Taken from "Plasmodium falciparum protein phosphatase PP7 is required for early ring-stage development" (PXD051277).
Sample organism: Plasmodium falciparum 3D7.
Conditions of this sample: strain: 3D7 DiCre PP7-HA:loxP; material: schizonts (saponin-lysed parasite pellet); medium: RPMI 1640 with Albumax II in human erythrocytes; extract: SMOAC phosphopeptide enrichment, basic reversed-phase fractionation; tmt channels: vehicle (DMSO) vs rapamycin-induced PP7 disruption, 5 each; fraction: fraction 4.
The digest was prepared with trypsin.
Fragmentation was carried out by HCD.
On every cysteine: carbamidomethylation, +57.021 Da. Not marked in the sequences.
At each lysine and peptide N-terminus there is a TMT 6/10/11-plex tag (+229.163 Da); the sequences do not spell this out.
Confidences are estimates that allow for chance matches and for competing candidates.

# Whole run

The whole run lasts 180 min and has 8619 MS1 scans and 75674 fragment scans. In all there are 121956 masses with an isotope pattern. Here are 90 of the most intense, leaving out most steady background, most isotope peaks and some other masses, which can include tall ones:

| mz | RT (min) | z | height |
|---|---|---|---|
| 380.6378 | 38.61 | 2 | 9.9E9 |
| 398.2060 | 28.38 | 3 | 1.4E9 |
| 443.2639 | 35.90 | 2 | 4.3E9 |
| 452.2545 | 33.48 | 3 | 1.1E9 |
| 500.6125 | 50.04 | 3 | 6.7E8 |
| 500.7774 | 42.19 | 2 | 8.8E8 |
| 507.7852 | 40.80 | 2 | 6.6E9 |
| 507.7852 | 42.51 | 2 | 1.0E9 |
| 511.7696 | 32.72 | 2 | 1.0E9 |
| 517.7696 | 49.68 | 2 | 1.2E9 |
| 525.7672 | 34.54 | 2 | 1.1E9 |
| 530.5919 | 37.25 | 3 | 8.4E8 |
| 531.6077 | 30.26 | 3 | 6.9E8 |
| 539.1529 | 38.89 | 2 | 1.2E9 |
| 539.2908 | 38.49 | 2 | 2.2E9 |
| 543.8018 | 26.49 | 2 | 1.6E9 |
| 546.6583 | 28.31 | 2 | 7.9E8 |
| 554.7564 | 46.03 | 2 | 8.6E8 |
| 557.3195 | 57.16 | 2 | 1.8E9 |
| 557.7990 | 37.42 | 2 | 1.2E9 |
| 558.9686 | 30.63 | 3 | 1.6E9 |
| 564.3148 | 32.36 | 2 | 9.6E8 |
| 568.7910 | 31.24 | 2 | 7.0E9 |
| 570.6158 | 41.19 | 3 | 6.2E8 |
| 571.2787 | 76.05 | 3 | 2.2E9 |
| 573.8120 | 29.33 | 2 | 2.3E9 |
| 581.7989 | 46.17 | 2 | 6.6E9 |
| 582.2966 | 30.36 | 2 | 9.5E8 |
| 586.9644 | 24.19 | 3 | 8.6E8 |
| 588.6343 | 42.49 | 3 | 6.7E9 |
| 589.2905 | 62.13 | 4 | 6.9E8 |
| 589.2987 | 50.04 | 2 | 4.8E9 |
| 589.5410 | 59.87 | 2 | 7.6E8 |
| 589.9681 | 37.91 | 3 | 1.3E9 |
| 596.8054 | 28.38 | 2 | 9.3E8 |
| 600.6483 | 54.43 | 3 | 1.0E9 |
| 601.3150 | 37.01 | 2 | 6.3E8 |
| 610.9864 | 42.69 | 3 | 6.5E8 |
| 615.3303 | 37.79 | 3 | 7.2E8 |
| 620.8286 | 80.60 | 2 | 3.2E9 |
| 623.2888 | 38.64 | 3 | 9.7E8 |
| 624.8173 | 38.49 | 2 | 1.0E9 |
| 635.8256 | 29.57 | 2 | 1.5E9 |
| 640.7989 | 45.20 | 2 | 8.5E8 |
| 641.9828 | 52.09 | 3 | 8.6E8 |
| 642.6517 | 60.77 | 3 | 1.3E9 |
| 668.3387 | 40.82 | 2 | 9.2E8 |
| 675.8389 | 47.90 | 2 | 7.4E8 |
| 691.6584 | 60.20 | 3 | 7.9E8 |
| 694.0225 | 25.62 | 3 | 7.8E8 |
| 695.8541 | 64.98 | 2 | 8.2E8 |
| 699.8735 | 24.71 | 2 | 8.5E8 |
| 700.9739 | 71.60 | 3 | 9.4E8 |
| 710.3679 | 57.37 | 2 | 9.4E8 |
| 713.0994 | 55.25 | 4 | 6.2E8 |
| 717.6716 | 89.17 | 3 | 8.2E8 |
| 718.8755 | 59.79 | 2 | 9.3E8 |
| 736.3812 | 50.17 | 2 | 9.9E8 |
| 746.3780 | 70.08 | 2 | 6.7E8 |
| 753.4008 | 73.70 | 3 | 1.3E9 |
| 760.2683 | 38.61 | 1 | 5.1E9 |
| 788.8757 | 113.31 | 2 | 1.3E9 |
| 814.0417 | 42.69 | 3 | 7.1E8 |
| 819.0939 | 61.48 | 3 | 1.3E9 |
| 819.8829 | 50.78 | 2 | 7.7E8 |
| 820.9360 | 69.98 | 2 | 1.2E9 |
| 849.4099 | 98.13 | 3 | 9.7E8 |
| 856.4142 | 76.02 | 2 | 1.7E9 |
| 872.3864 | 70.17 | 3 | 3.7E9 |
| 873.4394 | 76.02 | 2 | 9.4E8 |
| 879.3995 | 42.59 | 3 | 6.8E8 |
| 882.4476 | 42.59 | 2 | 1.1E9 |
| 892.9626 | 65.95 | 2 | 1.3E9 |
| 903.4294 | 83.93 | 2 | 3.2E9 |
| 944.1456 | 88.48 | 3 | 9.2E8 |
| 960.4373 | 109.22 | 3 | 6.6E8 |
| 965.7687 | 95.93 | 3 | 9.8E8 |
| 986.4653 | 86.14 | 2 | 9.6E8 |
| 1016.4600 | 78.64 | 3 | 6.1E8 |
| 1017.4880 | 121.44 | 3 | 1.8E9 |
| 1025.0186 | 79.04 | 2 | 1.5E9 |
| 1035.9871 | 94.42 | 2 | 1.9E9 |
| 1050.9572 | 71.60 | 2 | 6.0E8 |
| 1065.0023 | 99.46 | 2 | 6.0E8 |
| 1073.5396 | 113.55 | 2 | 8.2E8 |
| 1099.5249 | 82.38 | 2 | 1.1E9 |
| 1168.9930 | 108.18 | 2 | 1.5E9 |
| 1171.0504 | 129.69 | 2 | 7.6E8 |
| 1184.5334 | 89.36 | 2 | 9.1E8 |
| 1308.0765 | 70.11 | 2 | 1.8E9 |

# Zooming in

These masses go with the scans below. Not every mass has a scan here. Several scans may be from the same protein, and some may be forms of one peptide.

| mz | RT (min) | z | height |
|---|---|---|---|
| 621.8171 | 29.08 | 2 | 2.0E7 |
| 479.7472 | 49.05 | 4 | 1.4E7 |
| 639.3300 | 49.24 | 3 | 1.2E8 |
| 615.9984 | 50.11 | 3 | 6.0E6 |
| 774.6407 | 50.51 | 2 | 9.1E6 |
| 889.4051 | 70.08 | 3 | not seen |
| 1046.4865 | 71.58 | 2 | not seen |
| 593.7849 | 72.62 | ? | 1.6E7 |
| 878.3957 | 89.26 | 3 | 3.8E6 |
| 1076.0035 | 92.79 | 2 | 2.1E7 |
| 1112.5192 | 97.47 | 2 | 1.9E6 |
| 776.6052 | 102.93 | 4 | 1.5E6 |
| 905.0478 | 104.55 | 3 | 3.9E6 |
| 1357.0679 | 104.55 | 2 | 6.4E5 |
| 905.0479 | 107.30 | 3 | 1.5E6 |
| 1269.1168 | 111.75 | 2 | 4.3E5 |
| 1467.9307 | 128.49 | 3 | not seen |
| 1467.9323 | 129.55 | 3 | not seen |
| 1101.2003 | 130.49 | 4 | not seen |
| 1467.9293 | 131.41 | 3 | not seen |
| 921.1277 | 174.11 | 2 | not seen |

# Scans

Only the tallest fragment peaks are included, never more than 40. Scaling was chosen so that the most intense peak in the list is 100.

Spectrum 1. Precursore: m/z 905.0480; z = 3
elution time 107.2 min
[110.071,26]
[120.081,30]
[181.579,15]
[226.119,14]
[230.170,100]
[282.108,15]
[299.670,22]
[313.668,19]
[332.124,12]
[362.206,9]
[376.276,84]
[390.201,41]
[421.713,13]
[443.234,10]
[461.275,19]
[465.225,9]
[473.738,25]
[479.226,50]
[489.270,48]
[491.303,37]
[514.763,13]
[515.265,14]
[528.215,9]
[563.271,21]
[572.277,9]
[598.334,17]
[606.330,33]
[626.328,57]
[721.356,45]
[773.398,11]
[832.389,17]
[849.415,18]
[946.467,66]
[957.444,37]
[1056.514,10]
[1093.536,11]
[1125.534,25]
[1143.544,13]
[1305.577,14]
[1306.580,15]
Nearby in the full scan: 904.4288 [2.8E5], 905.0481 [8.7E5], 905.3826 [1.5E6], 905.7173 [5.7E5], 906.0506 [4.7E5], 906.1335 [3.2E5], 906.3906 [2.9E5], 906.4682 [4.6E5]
Assigned peaks:
110.071	imm(H)
120.081	imm(F)
226.119	int PQ
230.170	intact tag
313.668	b3(2+)
362.206	a1
376.276	y1
390.201	b1
421.713	b5-H3PO4(2+)
461.275	a2
465.225	y6-NH3(2+)
473.738	y6(2+)
479.226	b6-H3PO4(2+)
489.270	b2
491.303	y2
528.215	b6(2+)
572.277	b8-H3PO4(2+)
598.334	a3
606.330	y3
626.328	b3
721.356	y4
773.398	b4
832.389	y5-NH3
849.415	y5
946.467	y6
957.444	b6-H3PO4
1056.514	b7-H3PO4
1093.536	y7
1143.544	b8-H3PO4
Candidates, best first:
1. CVHFS[Phospho]DVSPS[Phospho]DFPQDDDK (high)

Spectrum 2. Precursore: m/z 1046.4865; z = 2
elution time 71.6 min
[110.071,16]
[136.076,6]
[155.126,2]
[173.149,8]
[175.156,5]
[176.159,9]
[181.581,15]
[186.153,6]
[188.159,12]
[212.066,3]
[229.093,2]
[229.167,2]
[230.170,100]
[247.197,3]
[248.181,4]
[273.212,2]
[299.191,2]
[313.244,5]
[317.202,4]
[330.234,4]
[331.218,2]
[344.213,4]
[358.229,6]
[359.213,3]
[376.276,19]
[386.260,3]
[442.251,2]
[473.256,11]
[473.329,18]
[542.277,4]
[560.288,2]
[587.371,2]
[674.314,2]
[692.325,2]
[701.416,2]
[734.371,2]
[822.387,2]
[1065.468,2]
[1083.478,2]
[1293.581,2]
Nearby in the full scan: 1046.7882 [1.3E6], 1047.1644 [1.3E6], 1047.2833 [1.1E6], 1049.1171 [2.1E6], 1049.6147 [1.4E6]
Assigned peaks:
230.170	intact tag
330.234	a1
358.229	b1
376.276	y1
473.256	b2
473.329	y2
542.277	b3-H2O
560.288	b3
587.371	y3
701.416	y4
Candidates, best first:
1. QDSCFT[Phospho]NIDNNPK at M+1 (fairly high)
2. QDS[Phospho]CFTNIDNNPK at M+1 (very low)

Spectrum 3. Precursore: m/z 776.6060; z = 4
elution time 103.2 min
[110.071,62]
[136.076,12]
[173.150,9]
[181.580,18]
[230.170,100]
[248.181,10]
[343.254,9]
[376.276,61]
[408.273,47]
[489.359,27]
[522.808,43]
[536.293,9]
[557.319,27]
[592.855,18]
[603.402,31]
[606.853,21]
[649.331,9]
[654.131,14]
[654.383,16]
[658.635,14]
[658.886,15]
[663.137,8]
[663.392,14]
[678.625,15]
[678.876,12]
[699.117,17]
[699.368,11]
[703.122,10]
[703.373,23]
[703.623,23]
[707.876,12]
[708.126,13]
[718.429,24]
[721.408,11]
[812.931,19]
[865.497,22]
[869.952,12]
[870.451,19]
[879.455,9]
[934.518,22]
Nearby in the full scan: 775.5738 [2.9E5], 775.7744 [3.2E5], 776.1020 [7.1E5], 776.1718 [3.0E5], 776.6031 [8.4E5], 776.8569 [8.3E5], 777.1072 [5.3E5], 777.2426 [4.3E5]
Assigned peaks: none
Candidates, best first: unknown

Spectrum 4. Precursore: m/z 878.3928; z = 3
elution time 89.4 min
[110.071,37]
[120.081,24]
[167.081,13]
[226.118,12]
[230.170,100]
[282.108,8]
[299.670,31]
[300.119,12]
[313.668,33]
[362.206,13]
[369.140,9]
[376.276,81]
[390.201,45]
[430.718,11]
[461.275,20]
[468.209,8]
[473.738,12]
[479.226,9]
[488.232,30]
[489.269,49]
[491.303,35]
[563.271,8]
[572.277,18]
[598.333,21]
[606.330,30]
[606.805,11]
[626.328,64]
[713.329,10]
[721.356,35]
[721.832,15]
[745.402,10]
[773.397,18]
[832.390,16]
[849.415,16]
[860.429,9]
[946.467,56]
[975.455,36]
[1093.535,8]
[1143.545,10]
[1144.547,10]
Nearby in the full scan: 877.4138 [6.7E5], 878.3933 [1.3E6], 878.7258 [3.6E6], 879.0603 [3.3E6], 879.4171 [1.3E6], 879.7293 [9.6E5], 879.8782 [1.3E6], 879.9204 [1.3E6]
Compared with scan 1, the neutral mass is about 79.97 Da lighter. Shared peaks include that scan's y1, y2, y3, y4, y5, y6, y6(2+) and y7. Shifted by that mass, divided by the ion's charge: that scan's b6(2+) to 488.232.
Assigned peaks:
110.071	imm(H)
120.081	imm(F)
226.118	int PQ
230.170	intact tag
282.108	int PSD-H2O
300.119	int PSD
313.668	b3(2+)
362.206	a1
376.276	y1
390.201	b1
430.718	b5(2+)
461.275	a2
473.738	y6(2+)
479.226	b6-H2O(2+)
488.232	b6(2+)
489.269	b2
491.303	y2
572.277	b8-H3PO4(2+)
598.333	a3
606.330	y3
626.328	b3
721.356	y4
721.832	b11-H3PO4(2+)
745.402	a4
773.397	b4
832.390	y5-NH3
849.415	y5
860.429	b5
946.467	y6
975.455	b6
1093.535	y7
1143.545	b8-H3PO4
1144.547	b8-H3PO4+i
Candidates, best first:
1. CVHFSDVS[Phospho]PSDFPQDDDK (high)

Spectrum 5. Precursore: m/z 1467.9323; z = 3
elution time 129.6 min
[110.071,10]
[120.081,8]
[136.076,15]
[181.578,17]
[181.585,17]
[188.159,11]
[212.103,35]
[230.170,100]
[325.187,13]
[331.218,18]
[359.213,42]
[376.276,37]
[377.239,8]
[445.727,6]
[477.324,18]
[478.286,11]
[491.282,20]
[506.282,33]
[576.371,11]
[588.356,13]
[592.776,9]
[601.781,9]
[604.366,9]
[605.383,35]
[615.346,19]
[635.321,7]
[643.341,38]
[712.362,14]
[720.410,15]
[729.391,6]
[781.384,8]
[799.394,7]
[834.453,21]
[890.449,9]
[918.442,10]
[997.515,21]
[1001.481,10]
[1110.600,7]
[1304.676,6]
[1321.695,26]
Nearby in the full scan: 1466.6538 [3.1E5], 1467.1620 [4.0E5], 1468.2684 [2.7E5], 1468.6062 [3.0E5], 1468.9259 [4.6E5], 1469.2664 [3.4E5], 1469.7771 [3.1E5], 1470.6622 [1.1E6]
Assigned peaks:
110.071	imm(H)
120.081	imm(F)
136.076	imm(Y)
212.103	int PN
230.170	intact tag
325.187	int PNI
331.218	a1
359.213	b1
376.276	y1
477.324	y2
478.286	a2
506.282	b2
588.356	y3-NH3
605.383	y3
615.346	a3
643.341	b3
712.362	b4-H2O
720.410	y4
799.394	b5-H3PO4
834.453	y5
997.515	y6
1110.600	y7
1304.676	y9-NH3
1321.695	y9
Candidates, best first:
1. EFHSS[Phospho]HT[Phospho]NS[Phospho]ITNGYTDT[Phospho]FNNTYPNIYNDQTK (very low)
2. EFHSS[Phospho]HT[Phospho]NS[Phospho]ITNGYTDTFNNT[Phospho]YPNIYNDQTK (very low)
3. EFHSS[Phospho]HT[Phospho]NSIT[Phospho]NGYTDT[Phospho]FNNTYPNIYNDQTK (very low)
4. EFHSS[Phospho]HT[Phospho]NSITNGYT[Phospho]DT[Phospho]FNNTYPNIYNDQTK (very low)

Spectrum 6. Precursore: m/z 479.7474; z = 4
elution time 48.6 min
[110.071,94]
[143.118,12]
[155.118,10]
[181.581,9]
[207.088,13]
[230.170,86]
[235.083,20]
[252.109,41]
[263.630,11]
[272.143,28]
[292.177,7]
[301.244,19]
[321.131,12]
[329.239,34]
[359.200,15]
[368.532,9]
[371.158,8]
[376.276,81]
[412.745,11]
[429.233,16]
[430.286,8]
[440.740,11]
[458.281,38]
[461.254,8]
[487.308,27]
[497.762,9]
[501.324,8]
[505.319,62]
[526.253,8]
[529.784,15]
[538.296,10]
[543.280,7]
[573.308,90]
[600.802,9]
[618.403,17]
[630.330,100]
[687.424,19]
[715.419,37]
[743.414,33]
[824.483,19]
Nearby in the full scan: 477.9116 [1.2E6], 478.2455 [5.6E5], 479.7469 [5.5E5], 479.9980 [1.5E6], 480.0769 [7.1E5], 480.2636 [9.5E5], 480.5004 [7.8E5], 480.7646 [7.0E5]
Assigned peaks:
110.071	imm(H)
230.170	intact tag
252.109	int HN
301.244	a1
329.239	b1
376.276	y1
412.745	y5-H3PO4(2+)
430.286	a2
440.740	b6(2+)
458.281	b2
487.308	y2-H2O
497.762	b7(2+)
505.319	y2
538.296	y7-H3PO4(2+)
573.308	b3
600.802	b9-H3PO4(2+)
618.403	y3
630.330	b4
687.424	y4-H3PO4
715.419	a5
743.414	b5
824.483	y5-H3PO4
Candidates, best first:
1. VEDGIHNHS[Phospho]LEK (high)

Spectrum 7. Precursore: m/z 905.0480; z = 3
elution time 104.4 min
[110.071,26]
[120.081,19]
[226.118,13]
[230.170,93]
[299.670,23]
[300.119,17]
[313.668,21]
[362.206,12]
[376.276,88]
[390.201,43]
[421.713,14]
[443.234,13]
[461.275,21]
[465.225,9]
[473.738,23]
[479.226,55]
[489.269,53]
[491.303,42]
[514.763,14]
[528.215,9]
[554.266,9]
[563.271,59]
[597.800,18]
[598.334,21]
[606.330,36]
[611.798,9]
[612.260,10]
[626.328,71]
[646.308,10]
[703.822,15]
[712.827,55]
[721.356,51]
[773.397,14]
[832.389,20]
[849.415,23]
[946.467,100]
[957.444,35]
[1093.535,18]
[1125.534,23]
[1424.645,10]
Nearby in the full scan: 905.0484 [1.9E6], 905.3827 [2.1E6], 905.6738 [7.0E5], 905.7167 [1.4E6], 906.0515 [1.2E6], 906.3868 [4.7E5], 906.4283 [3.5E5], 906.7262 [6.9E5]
The same precursor as scan 1, but 3 min earlier. A modification may sit on another residue here, which would move the fragments between the two sites. Recurring here: scan 1's y1, y2, y3, y4, y5, y6, y6(2+) and y7.
Assigned peaks:
110.071	imm(H)
120.081	imm(F)
226.118	int PQ
230.170	intact tag
300.119	int PSD
313.668	b3(2+)
362.206	a1
376.276	y1
390.201	b1
421.713	b5-H3PO4(2+)
461.275	a2
465.225	y6-NH3(2+)
473.738	y6(2+)
479.226	b6-H3PO4(2+)
489.269	b2
491.303	y2
528.215	b6(2+)
598.334	a3
606.330	y3
612.260	b8-H3PO4(2+)
626.328	b3
721.356	y4
773.397	b4
832.389	y5-NH3
849.415	y5
946.467	y6
957.444	b6-H3PO4
1093.535	y7
Candidates, best first:
1. CVHFS[Phospho]DVS[Phospho]PSDFPQDDDK (high)

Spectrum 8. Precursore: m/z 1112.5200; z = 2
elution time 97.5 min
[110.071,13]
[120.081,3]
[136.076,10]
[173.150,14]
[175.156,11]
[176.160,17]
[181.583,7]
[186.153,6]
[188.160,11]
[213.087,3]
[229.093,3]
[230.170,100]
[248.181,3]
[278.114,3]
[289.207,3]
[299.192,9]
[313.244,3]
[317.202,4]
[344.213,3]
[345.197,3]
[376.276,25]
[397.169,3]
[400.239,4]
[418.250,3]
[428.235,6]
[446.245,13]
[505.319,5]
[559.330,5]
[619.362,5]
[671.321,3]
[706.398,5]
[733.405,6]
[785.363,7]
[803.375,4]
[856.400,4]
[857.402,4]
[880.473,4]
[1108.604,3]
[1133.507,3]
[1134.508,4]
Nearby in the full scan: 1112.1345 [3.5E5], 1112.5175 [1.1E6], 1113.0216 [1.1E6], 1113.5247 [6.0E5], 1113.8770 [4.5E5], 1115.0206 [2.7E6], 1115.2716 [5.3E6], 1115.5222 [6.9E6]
Assigned peaks:
120.081	imm(F)
136.076	imm(Y)
230.170	intact tag
376.276	y1
397.169	b1
428.235	b2-H3PO4
505.319	y2
619.362	y3
671.321	b4-H3PO4
733.405	y4
785.363	b5-H3PO4
856.400	b6-H3PO4
857.402	b6-H3PO4+i
880.473	y5
1133.507	b8-H3PO4
Candidates, best first:
1. S[Phospho]EENNAYNLFNNEK (high)

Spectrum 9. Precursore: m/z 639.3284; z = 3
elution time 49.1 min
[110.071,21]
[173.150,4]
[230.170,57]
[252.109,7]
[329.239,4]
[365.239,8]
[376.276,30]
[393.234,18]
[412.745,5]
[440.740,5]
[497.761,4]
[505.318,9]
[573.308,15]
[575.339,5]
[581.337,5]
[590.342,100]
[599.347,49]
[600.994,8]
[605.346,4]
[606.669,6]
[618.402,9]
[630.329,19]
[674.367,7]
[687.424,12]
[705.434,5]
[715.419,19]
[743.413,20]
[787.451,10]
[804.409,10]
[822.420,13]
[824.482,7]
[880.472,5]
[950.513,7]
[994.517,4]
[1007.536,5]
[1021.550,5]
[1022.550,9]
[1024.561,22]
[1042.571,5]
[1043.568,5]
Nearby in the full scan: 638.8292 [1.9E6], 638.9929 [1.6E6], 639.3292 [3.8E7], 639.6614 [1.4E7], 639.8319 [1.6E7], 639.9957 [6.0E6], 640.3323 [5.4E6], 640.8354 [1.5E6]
The same neutral mass as scan 6, in a different charge state. Shared peaks include scan 6's b3, b4, b5, b6(2+), b7(2+), y1, y2 and y3.
Assigned peaks:
110.071	imm(H)
230.170	intact tag
329.239	b1
376.276	y1
412.745	y5-H3PO4(2+)
440.740	b6(2+)
497.761	b7(2+)
505.318	y2
573.308	b3
606.669	precursor-H3PO4(3+)
618.402	y3
630.329	b4
687.424	y4-H3PO4
715.419	a5
743.413	b5
824.482	y5-H3PO4
880.472	b6
994.517	b7
Candidates, best first:
1. VEDGIHNHS[Phospho]LEK (high)

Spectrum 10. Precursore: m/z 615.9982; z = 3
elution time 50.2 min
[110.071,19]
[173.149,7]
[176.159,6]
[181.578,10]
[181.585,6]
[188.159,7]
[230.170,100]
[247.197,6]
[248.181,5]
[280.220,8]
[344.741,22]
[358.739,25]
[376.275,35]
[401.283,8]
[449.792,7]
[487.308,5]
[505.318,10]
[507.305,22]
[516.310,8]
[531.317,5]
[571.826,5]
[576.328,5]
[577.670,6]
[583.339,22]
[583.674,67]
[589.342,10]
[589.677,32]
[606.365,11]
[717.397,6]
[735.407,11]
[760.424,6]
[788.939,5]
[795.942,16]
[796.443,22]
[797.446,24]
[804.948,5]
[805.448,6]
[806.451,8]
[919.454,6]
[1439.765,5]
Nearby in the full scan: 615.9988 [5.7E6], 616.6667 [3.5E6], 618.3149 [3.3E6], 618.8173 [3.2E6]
Assigned peaks:
230.170	intact tag
358.739	b2(2+)
376.275	y1
449.792	b4-H3PO4(2+)
487.308	y2-H2O
505.318	y2
507.305	b5-H3PO4(2+)
571.826	b6-H3PO4(2+)
583.339	precursor-H3PO4(3+)
589.342	y3-NH3
606.365	y3
717.397	y4-H2O
735.407	y4
919.454	y6-H3PO4
Candidates, best first:
1. KEIS[Phospho]DETEK (high)

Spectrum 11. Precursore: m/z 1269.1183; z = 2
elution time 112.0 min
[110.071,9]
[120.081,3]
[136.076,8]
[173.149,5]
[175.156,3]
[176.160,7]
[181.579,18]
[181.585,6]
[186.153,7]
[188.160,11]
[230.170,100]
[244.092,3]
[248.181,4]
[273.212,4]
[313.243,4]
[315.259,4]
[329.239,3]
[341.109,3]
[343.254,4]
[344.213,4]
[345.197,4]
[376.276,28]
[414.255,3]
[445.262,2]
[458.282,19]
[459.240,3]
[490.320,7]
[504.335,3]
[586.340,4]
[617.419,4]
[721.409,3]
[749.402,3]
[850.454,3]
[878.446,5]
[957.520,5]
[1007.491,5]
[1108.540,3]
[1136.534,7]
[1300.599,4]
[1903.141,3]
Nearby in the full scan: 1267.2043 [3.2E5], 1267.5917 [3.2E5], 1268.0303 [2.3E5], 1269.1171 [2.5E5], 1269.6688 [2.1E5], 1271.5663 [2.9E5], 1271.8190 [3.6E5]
Assigned peaks:
136.076	imm(Y)
230.170	intact tag
315.259	a1
343.254	b1
376.276	y1
458.282	b2
504.335	y2
586.340	b3
617.419	y3
721.409	a4
749.402	b4
850.454	a5
878.446	b5
1007.491	b6
1108.540	a7
1136.534	b7
Candidates, best first:
1. LDQYEEEYLPS[Phospho]NEIQK at M+1 (medium)
2. LDQYEEEY[Phospho]LPSNEIQK at M+1 (very low)

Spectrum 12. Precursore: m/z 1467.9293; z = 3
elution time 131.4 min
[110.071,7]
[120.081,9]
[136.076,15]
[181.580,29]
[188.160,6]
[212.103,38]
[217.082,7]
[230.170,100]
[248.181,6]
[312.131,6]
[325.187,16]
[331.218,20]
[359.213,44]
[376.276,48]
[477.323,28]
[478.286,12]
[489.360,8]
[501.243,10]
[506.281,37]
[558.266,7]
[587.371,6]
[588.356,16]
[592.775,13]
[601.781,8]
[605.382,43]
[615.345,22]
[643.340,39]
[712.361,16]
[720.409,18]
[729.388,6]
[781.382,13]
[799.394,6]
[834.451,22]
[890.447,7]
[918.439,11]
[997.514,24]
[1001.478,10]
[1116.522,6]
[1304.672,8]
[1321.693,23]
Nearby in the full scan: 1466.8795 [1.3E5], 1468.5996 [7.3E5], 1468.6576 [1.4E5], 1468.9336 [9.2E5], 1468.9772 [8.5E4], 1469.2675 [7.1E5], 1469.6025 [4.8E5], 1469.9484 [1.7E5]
Assigned peaks:
110.071	imm(H)
120.081	imm(F)
136.076	imm(Y)
212.103	int PN
217.082	int DT
230.170	intact tag
325.187	int PNI
331.218	a1
359.213	b1
376.276	y1
477.323	y2
478.286	a2
506.281	b2
587.371	y3-H2O
588.356	y3-NH3
605.382	y3
615.345	a3
643.340	b3
712.361	b4-H2O
720.409	y4
799.394	b5-H3PO4
834.451	y5
997.514	y6
1304.672	y9-NH3
1321.693	y9
Candidates, best first:
1. EFHSS[Phospho]HT[Phospho]NS[Phospho]ITNGYT[Phospho]DTFNNTYPNIYNDQTK (very low)
2. EFHSS[Phospho]HT[Phospho]NS[Phospho]ITNGYTDT[Phospho]FNNTYPNIYNDQTK (very low)
3. EFHSS[Phospho]HT[Phospho]NS[Phospho]IT[Phospho]NGYTDTFNNTYPNIYNDQTK (very low)
4. EFHSS[Phospho]HT[Phospho]NS[Phospho]ITNGYTDTFNNT[Phospho]YPNIYNDQTK (very low)

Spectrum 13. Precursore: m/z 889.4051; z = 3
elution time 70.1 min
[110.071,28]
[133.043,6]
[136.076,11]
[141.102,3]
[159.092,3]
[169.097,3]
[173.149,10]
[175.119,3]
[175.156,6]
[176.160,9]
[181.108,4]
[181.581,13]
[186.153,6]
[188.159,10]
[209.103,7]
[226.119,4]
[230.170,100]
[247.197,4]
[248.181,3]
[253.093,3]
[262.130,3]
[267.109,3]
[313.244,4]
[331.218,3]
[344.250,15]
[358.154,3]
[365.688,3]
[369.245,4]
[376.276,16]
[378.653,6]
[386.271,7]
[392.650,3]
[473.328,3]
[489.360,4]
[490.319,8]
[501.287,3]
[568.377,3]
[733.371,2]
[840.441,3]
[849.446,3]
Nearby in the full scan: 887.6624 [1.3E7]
Assigned peaks: none
Candidates, best first: no peptide assigned

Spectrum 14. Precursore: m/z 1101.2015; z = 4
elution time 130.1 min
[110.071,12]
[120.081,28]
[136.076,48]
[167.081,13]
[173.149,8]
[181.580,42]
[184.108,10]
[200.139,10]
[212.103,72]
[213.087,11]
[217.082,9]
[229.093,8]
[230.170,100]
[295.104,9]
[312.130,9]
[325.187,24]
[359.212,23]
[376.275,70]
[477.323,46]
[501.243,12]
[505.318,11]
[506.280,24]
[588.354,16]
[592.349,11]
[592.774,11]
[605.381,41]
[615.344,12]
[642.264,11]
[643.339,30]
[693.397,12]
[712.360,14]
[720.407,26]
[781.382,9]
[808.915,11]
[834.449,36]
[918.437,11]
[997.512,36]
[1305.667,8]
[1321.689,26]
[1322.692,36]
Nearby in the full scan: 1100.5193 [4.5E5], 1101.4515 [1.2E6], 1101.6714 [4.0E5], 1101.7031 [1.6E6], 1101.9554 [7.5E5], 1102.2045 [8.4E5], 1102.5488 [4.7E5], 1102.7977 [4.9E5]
Assigned peaks: none
Candidates, best first: unknown

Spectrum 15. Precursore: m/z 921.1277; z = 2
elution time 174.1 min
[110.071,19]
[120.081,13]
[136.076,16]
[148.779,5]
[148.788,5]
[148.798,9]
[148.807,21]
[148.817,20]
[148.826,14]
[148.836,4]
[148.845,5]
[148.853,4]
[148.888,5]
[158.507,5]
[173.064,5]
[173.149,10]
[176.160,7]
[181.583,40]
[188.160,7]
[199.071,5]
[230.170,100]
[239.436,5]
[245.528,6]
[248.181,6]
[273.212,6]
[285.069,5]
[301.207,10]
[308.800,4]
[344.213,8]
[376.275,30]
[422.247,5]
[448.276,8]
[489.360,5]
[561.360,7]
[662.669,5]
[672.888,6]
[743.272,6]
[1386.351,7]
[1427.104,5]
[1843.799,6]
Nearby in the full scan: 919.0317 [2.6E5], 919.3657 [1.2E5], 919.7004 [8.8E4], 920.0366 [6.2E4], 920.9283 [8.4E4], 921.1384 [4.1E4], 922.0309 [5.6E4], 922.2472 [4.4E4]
Assigned peaks: none
Candidates, best first: no reliable match

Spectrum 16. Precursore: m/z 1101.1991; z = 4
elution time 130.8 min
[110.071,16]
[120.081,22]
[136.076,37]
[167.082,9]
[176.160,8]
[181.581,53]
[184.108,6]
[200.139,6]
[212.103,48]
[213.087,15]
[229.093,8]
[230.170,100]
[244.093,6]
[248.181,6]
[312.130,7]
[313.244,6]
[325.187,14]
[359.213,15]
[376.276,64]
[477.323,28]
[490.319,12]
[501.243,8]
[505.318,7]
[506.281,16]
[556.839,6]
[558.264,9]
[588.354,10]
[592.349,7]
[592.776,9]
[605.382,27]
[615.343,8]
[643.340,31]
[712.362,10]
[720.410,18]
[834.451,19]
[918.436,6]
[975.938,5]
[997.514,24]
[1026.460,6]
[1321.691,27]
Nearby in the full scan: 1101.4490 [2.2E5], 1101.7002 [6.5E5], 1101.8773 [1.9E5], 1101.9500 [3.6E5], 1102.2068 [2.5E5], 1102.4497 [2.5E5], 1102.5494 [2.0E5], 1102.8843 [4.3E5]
Assigned peaks:
110.071	imm(H)
120.081	imm(F)
136.076	imm(Y)
184.108	int PN-CO
212.103	int PN
229.093	int NN
230.170	intact tag
244.093	int DQ
325.187	int PNI
359.213	b1
376.276	y1
477.323	y2
506.281	b2
588.354	y3-NH3
605.382	y3
615.343	a3
643.340	b3
712.362	b4-H3PO4
720.410	y4
834.451	y5
997.514	y6
1321.691	y9
Candidates, best first:
1. EFHS[Phospho]S[Phospho]HT[Phospho]NS[Phospho]ITNGYTDTFNNTYPNIYNDQTK (very low)
2. EFHS[Phospho]S[Phospho]HTNS[Phospho]IT[Phospho]NGYTDTFNNTYPNIYNDQTK (very low)
3. EFHS[Phospho]S[Phospho]HT[Phospho]NSIT[Phospho]NGYTDTFNNTYPNIYNDQTK (very low)

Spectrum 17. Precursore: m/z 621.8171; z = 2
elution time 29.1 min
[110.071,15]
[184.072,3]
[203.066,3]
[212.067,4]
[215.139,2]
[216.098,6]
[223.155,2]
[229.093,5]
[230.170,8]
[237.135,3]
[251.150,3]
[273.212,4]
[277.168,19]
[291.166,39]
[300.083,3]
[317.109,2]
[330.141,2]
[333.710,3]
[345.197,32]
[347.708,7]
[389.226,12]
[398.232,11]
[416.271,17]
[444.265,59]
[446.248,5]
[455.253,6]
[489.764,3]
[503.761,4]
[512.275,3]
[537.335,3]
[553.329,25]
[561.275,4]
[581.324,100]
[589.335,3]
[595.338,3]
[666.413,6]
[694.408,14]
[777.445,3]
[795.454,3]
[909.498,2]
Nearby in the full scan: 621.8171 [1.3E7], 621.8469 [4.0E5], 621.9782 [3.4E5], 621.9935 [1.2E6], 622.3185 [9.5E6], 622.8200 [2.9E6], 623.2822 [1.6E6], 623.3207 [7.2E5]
Assigned peaks:
110.071	imm(H)
203.066	y2-NH3
215.139	int IT
216.098	int TN
223.155	int HI-CO
229.093	int NN
230.170	intact tag
237.135	int VH
251.150	int HI
317.109	y3-NH3
330.141	int TNN
345.197	b1
347.708	b4(2+)
389.226	b5-H2O(2+)
398.232	b5(2+)
416.271	a2
444.265	b2
446.248	b6-H2O(2+)
455.253	b6(2+)
503.761	b7-NH3(2+)
512.275	b7(2+)
553.329	a3
581.324	b3
666.413	a4
694.408	b4
777.445	b5-H2O
795.454	b5
909.498	b6
Candidates, best first:
1. DVHITNNNS (high)

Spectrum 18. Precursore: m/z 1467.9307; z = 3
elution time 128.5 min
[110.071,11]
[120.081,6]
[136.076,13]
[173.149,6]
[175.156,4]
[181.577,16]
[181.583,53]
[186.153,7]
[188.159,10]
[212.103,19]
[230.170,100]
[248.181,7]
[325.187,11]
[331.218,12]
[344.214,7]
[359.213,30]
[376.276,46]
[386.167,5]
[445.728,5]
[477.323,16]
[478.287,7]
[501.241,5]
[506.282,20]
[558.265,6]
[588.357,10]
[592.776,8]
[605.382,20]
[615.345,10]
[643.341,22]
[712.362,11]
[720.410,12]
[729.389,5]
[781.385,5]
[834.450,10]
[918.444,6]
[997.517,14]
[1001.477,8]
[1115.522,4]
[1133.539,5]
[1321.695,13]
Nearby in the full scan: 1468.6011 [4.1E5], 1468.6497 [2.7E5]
Assigned peaks: none
Candidates, best first: unknown

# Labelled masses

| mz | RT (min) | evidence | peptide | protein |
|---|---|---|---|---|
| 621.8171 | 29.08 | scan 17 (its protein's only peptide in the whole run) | DVHITNNNS | DNA-directed RNA polymerase II subunit RPB4, putative (Q8IM54) (rests on one peptide) |
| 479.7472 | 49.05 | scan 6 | VEDGIHNHS[Phospho]LEK | Suppressor of forked domain-containing protein (Q8I3K0) |
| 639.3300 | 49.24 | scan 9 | VEDGIHNHS[Phospho]LEK | Suppressor of forked domain-containing protein (Q8I3K0) |
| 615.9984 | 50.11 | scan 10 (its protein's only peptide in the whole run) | KEIS[Phospho]DETEK | E3 SUMO-protein ligase NSE2, putative (Q8IKW3) (rests on one peptide) |
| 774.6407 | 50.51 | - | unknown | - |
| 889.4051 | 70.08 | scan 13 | unknown | - |
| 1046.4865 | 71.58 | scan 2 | QDSCFT[Phospho]NIDNNPK at M+1 (site uncertain) | Suppressor of forked domain-containing protein (Q8I3K0) |
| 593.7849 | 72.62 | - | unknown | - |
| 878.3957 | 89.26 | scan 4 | CVHFSDVS[Phospho]PSDFPQDDDK | Suppressor of forked domain-containing protein (Q8I3K0) |
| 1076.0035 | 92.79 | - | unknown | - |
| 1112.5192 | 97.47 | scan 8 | S[Phospho]EENNAYNLFNNEK | Transporter, putative (O97238) |
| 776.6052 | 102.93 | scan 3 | unknown | - |
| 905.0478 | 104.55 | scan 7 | CVHFS[Phospho]DVS[Phospho]PSDFPQDDDK | Suppressor of forked domain-containing protein (Q8I3K0) |
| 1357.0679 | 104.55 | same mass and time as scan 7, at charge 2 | CVHFS[Phospho]DVS[Phospho]PSDFPQDDDK | Suppressor of forked domain-containing protein (Q8I3K0) |
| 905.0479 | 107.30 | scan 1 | CVHFS[Phospho]DVSPS[Phospho]DFPQDDDK | Suppressor of forked domain-containing protein (Q8I3K0) |
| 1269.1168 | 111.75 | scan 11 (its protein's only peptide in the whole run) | LDQYEEEYLPS[Phospho]NEIQK at M+1 (site uncertain) | E3 SUMO-protein ligase NSE2, putative (Q8IKW3) (rests on one peptide) |
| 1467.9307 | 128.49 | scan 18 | unknown | - |
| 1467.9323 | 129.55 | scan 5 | EFHSS[Phospho]HT[Phospho]NS[Phospho]ITNGYTDT[Phospho]FNNTYPNIYNDQTK (only a guess) | Transporter, putative (O97238), if the peptide is right |
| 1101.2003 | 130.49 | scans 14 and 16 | EFHS[Phospho]S[Phospho]HT[Phospho]NS[Phospho]ITNGYTDTFNNTYPNIYNDQTK (only a guess) | Transporter, putative (O97238), if the peptide is right |
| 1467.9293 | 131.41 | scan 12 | EFHSS[Phospho]HT[Phospho]NS[Phospho]ITNGYT[Phospho]DTFNNTYPNIYNDQTK (only a guess) | Transporter, putative (O97238), if the peptide is right |
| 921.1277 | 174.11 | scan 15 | unknown | - |

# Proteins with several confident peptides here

- Scans 1, 2, 4, 6, 7 and 9: 3 peptides of Suppressor of forked domain-containing protein (PF3D7_0526500, Q8I3K0). These scans cover residues 562-573, 575-592 and 1210-1222 of its 1384 residues.
- Scans 10 and 11: 2 peptides of E3 SUMO-protein ligase NSE2, putative (PF3D7_1451300, Q8IKW3). These scans cover residues 6-14 and 34-49 of its 229 residues.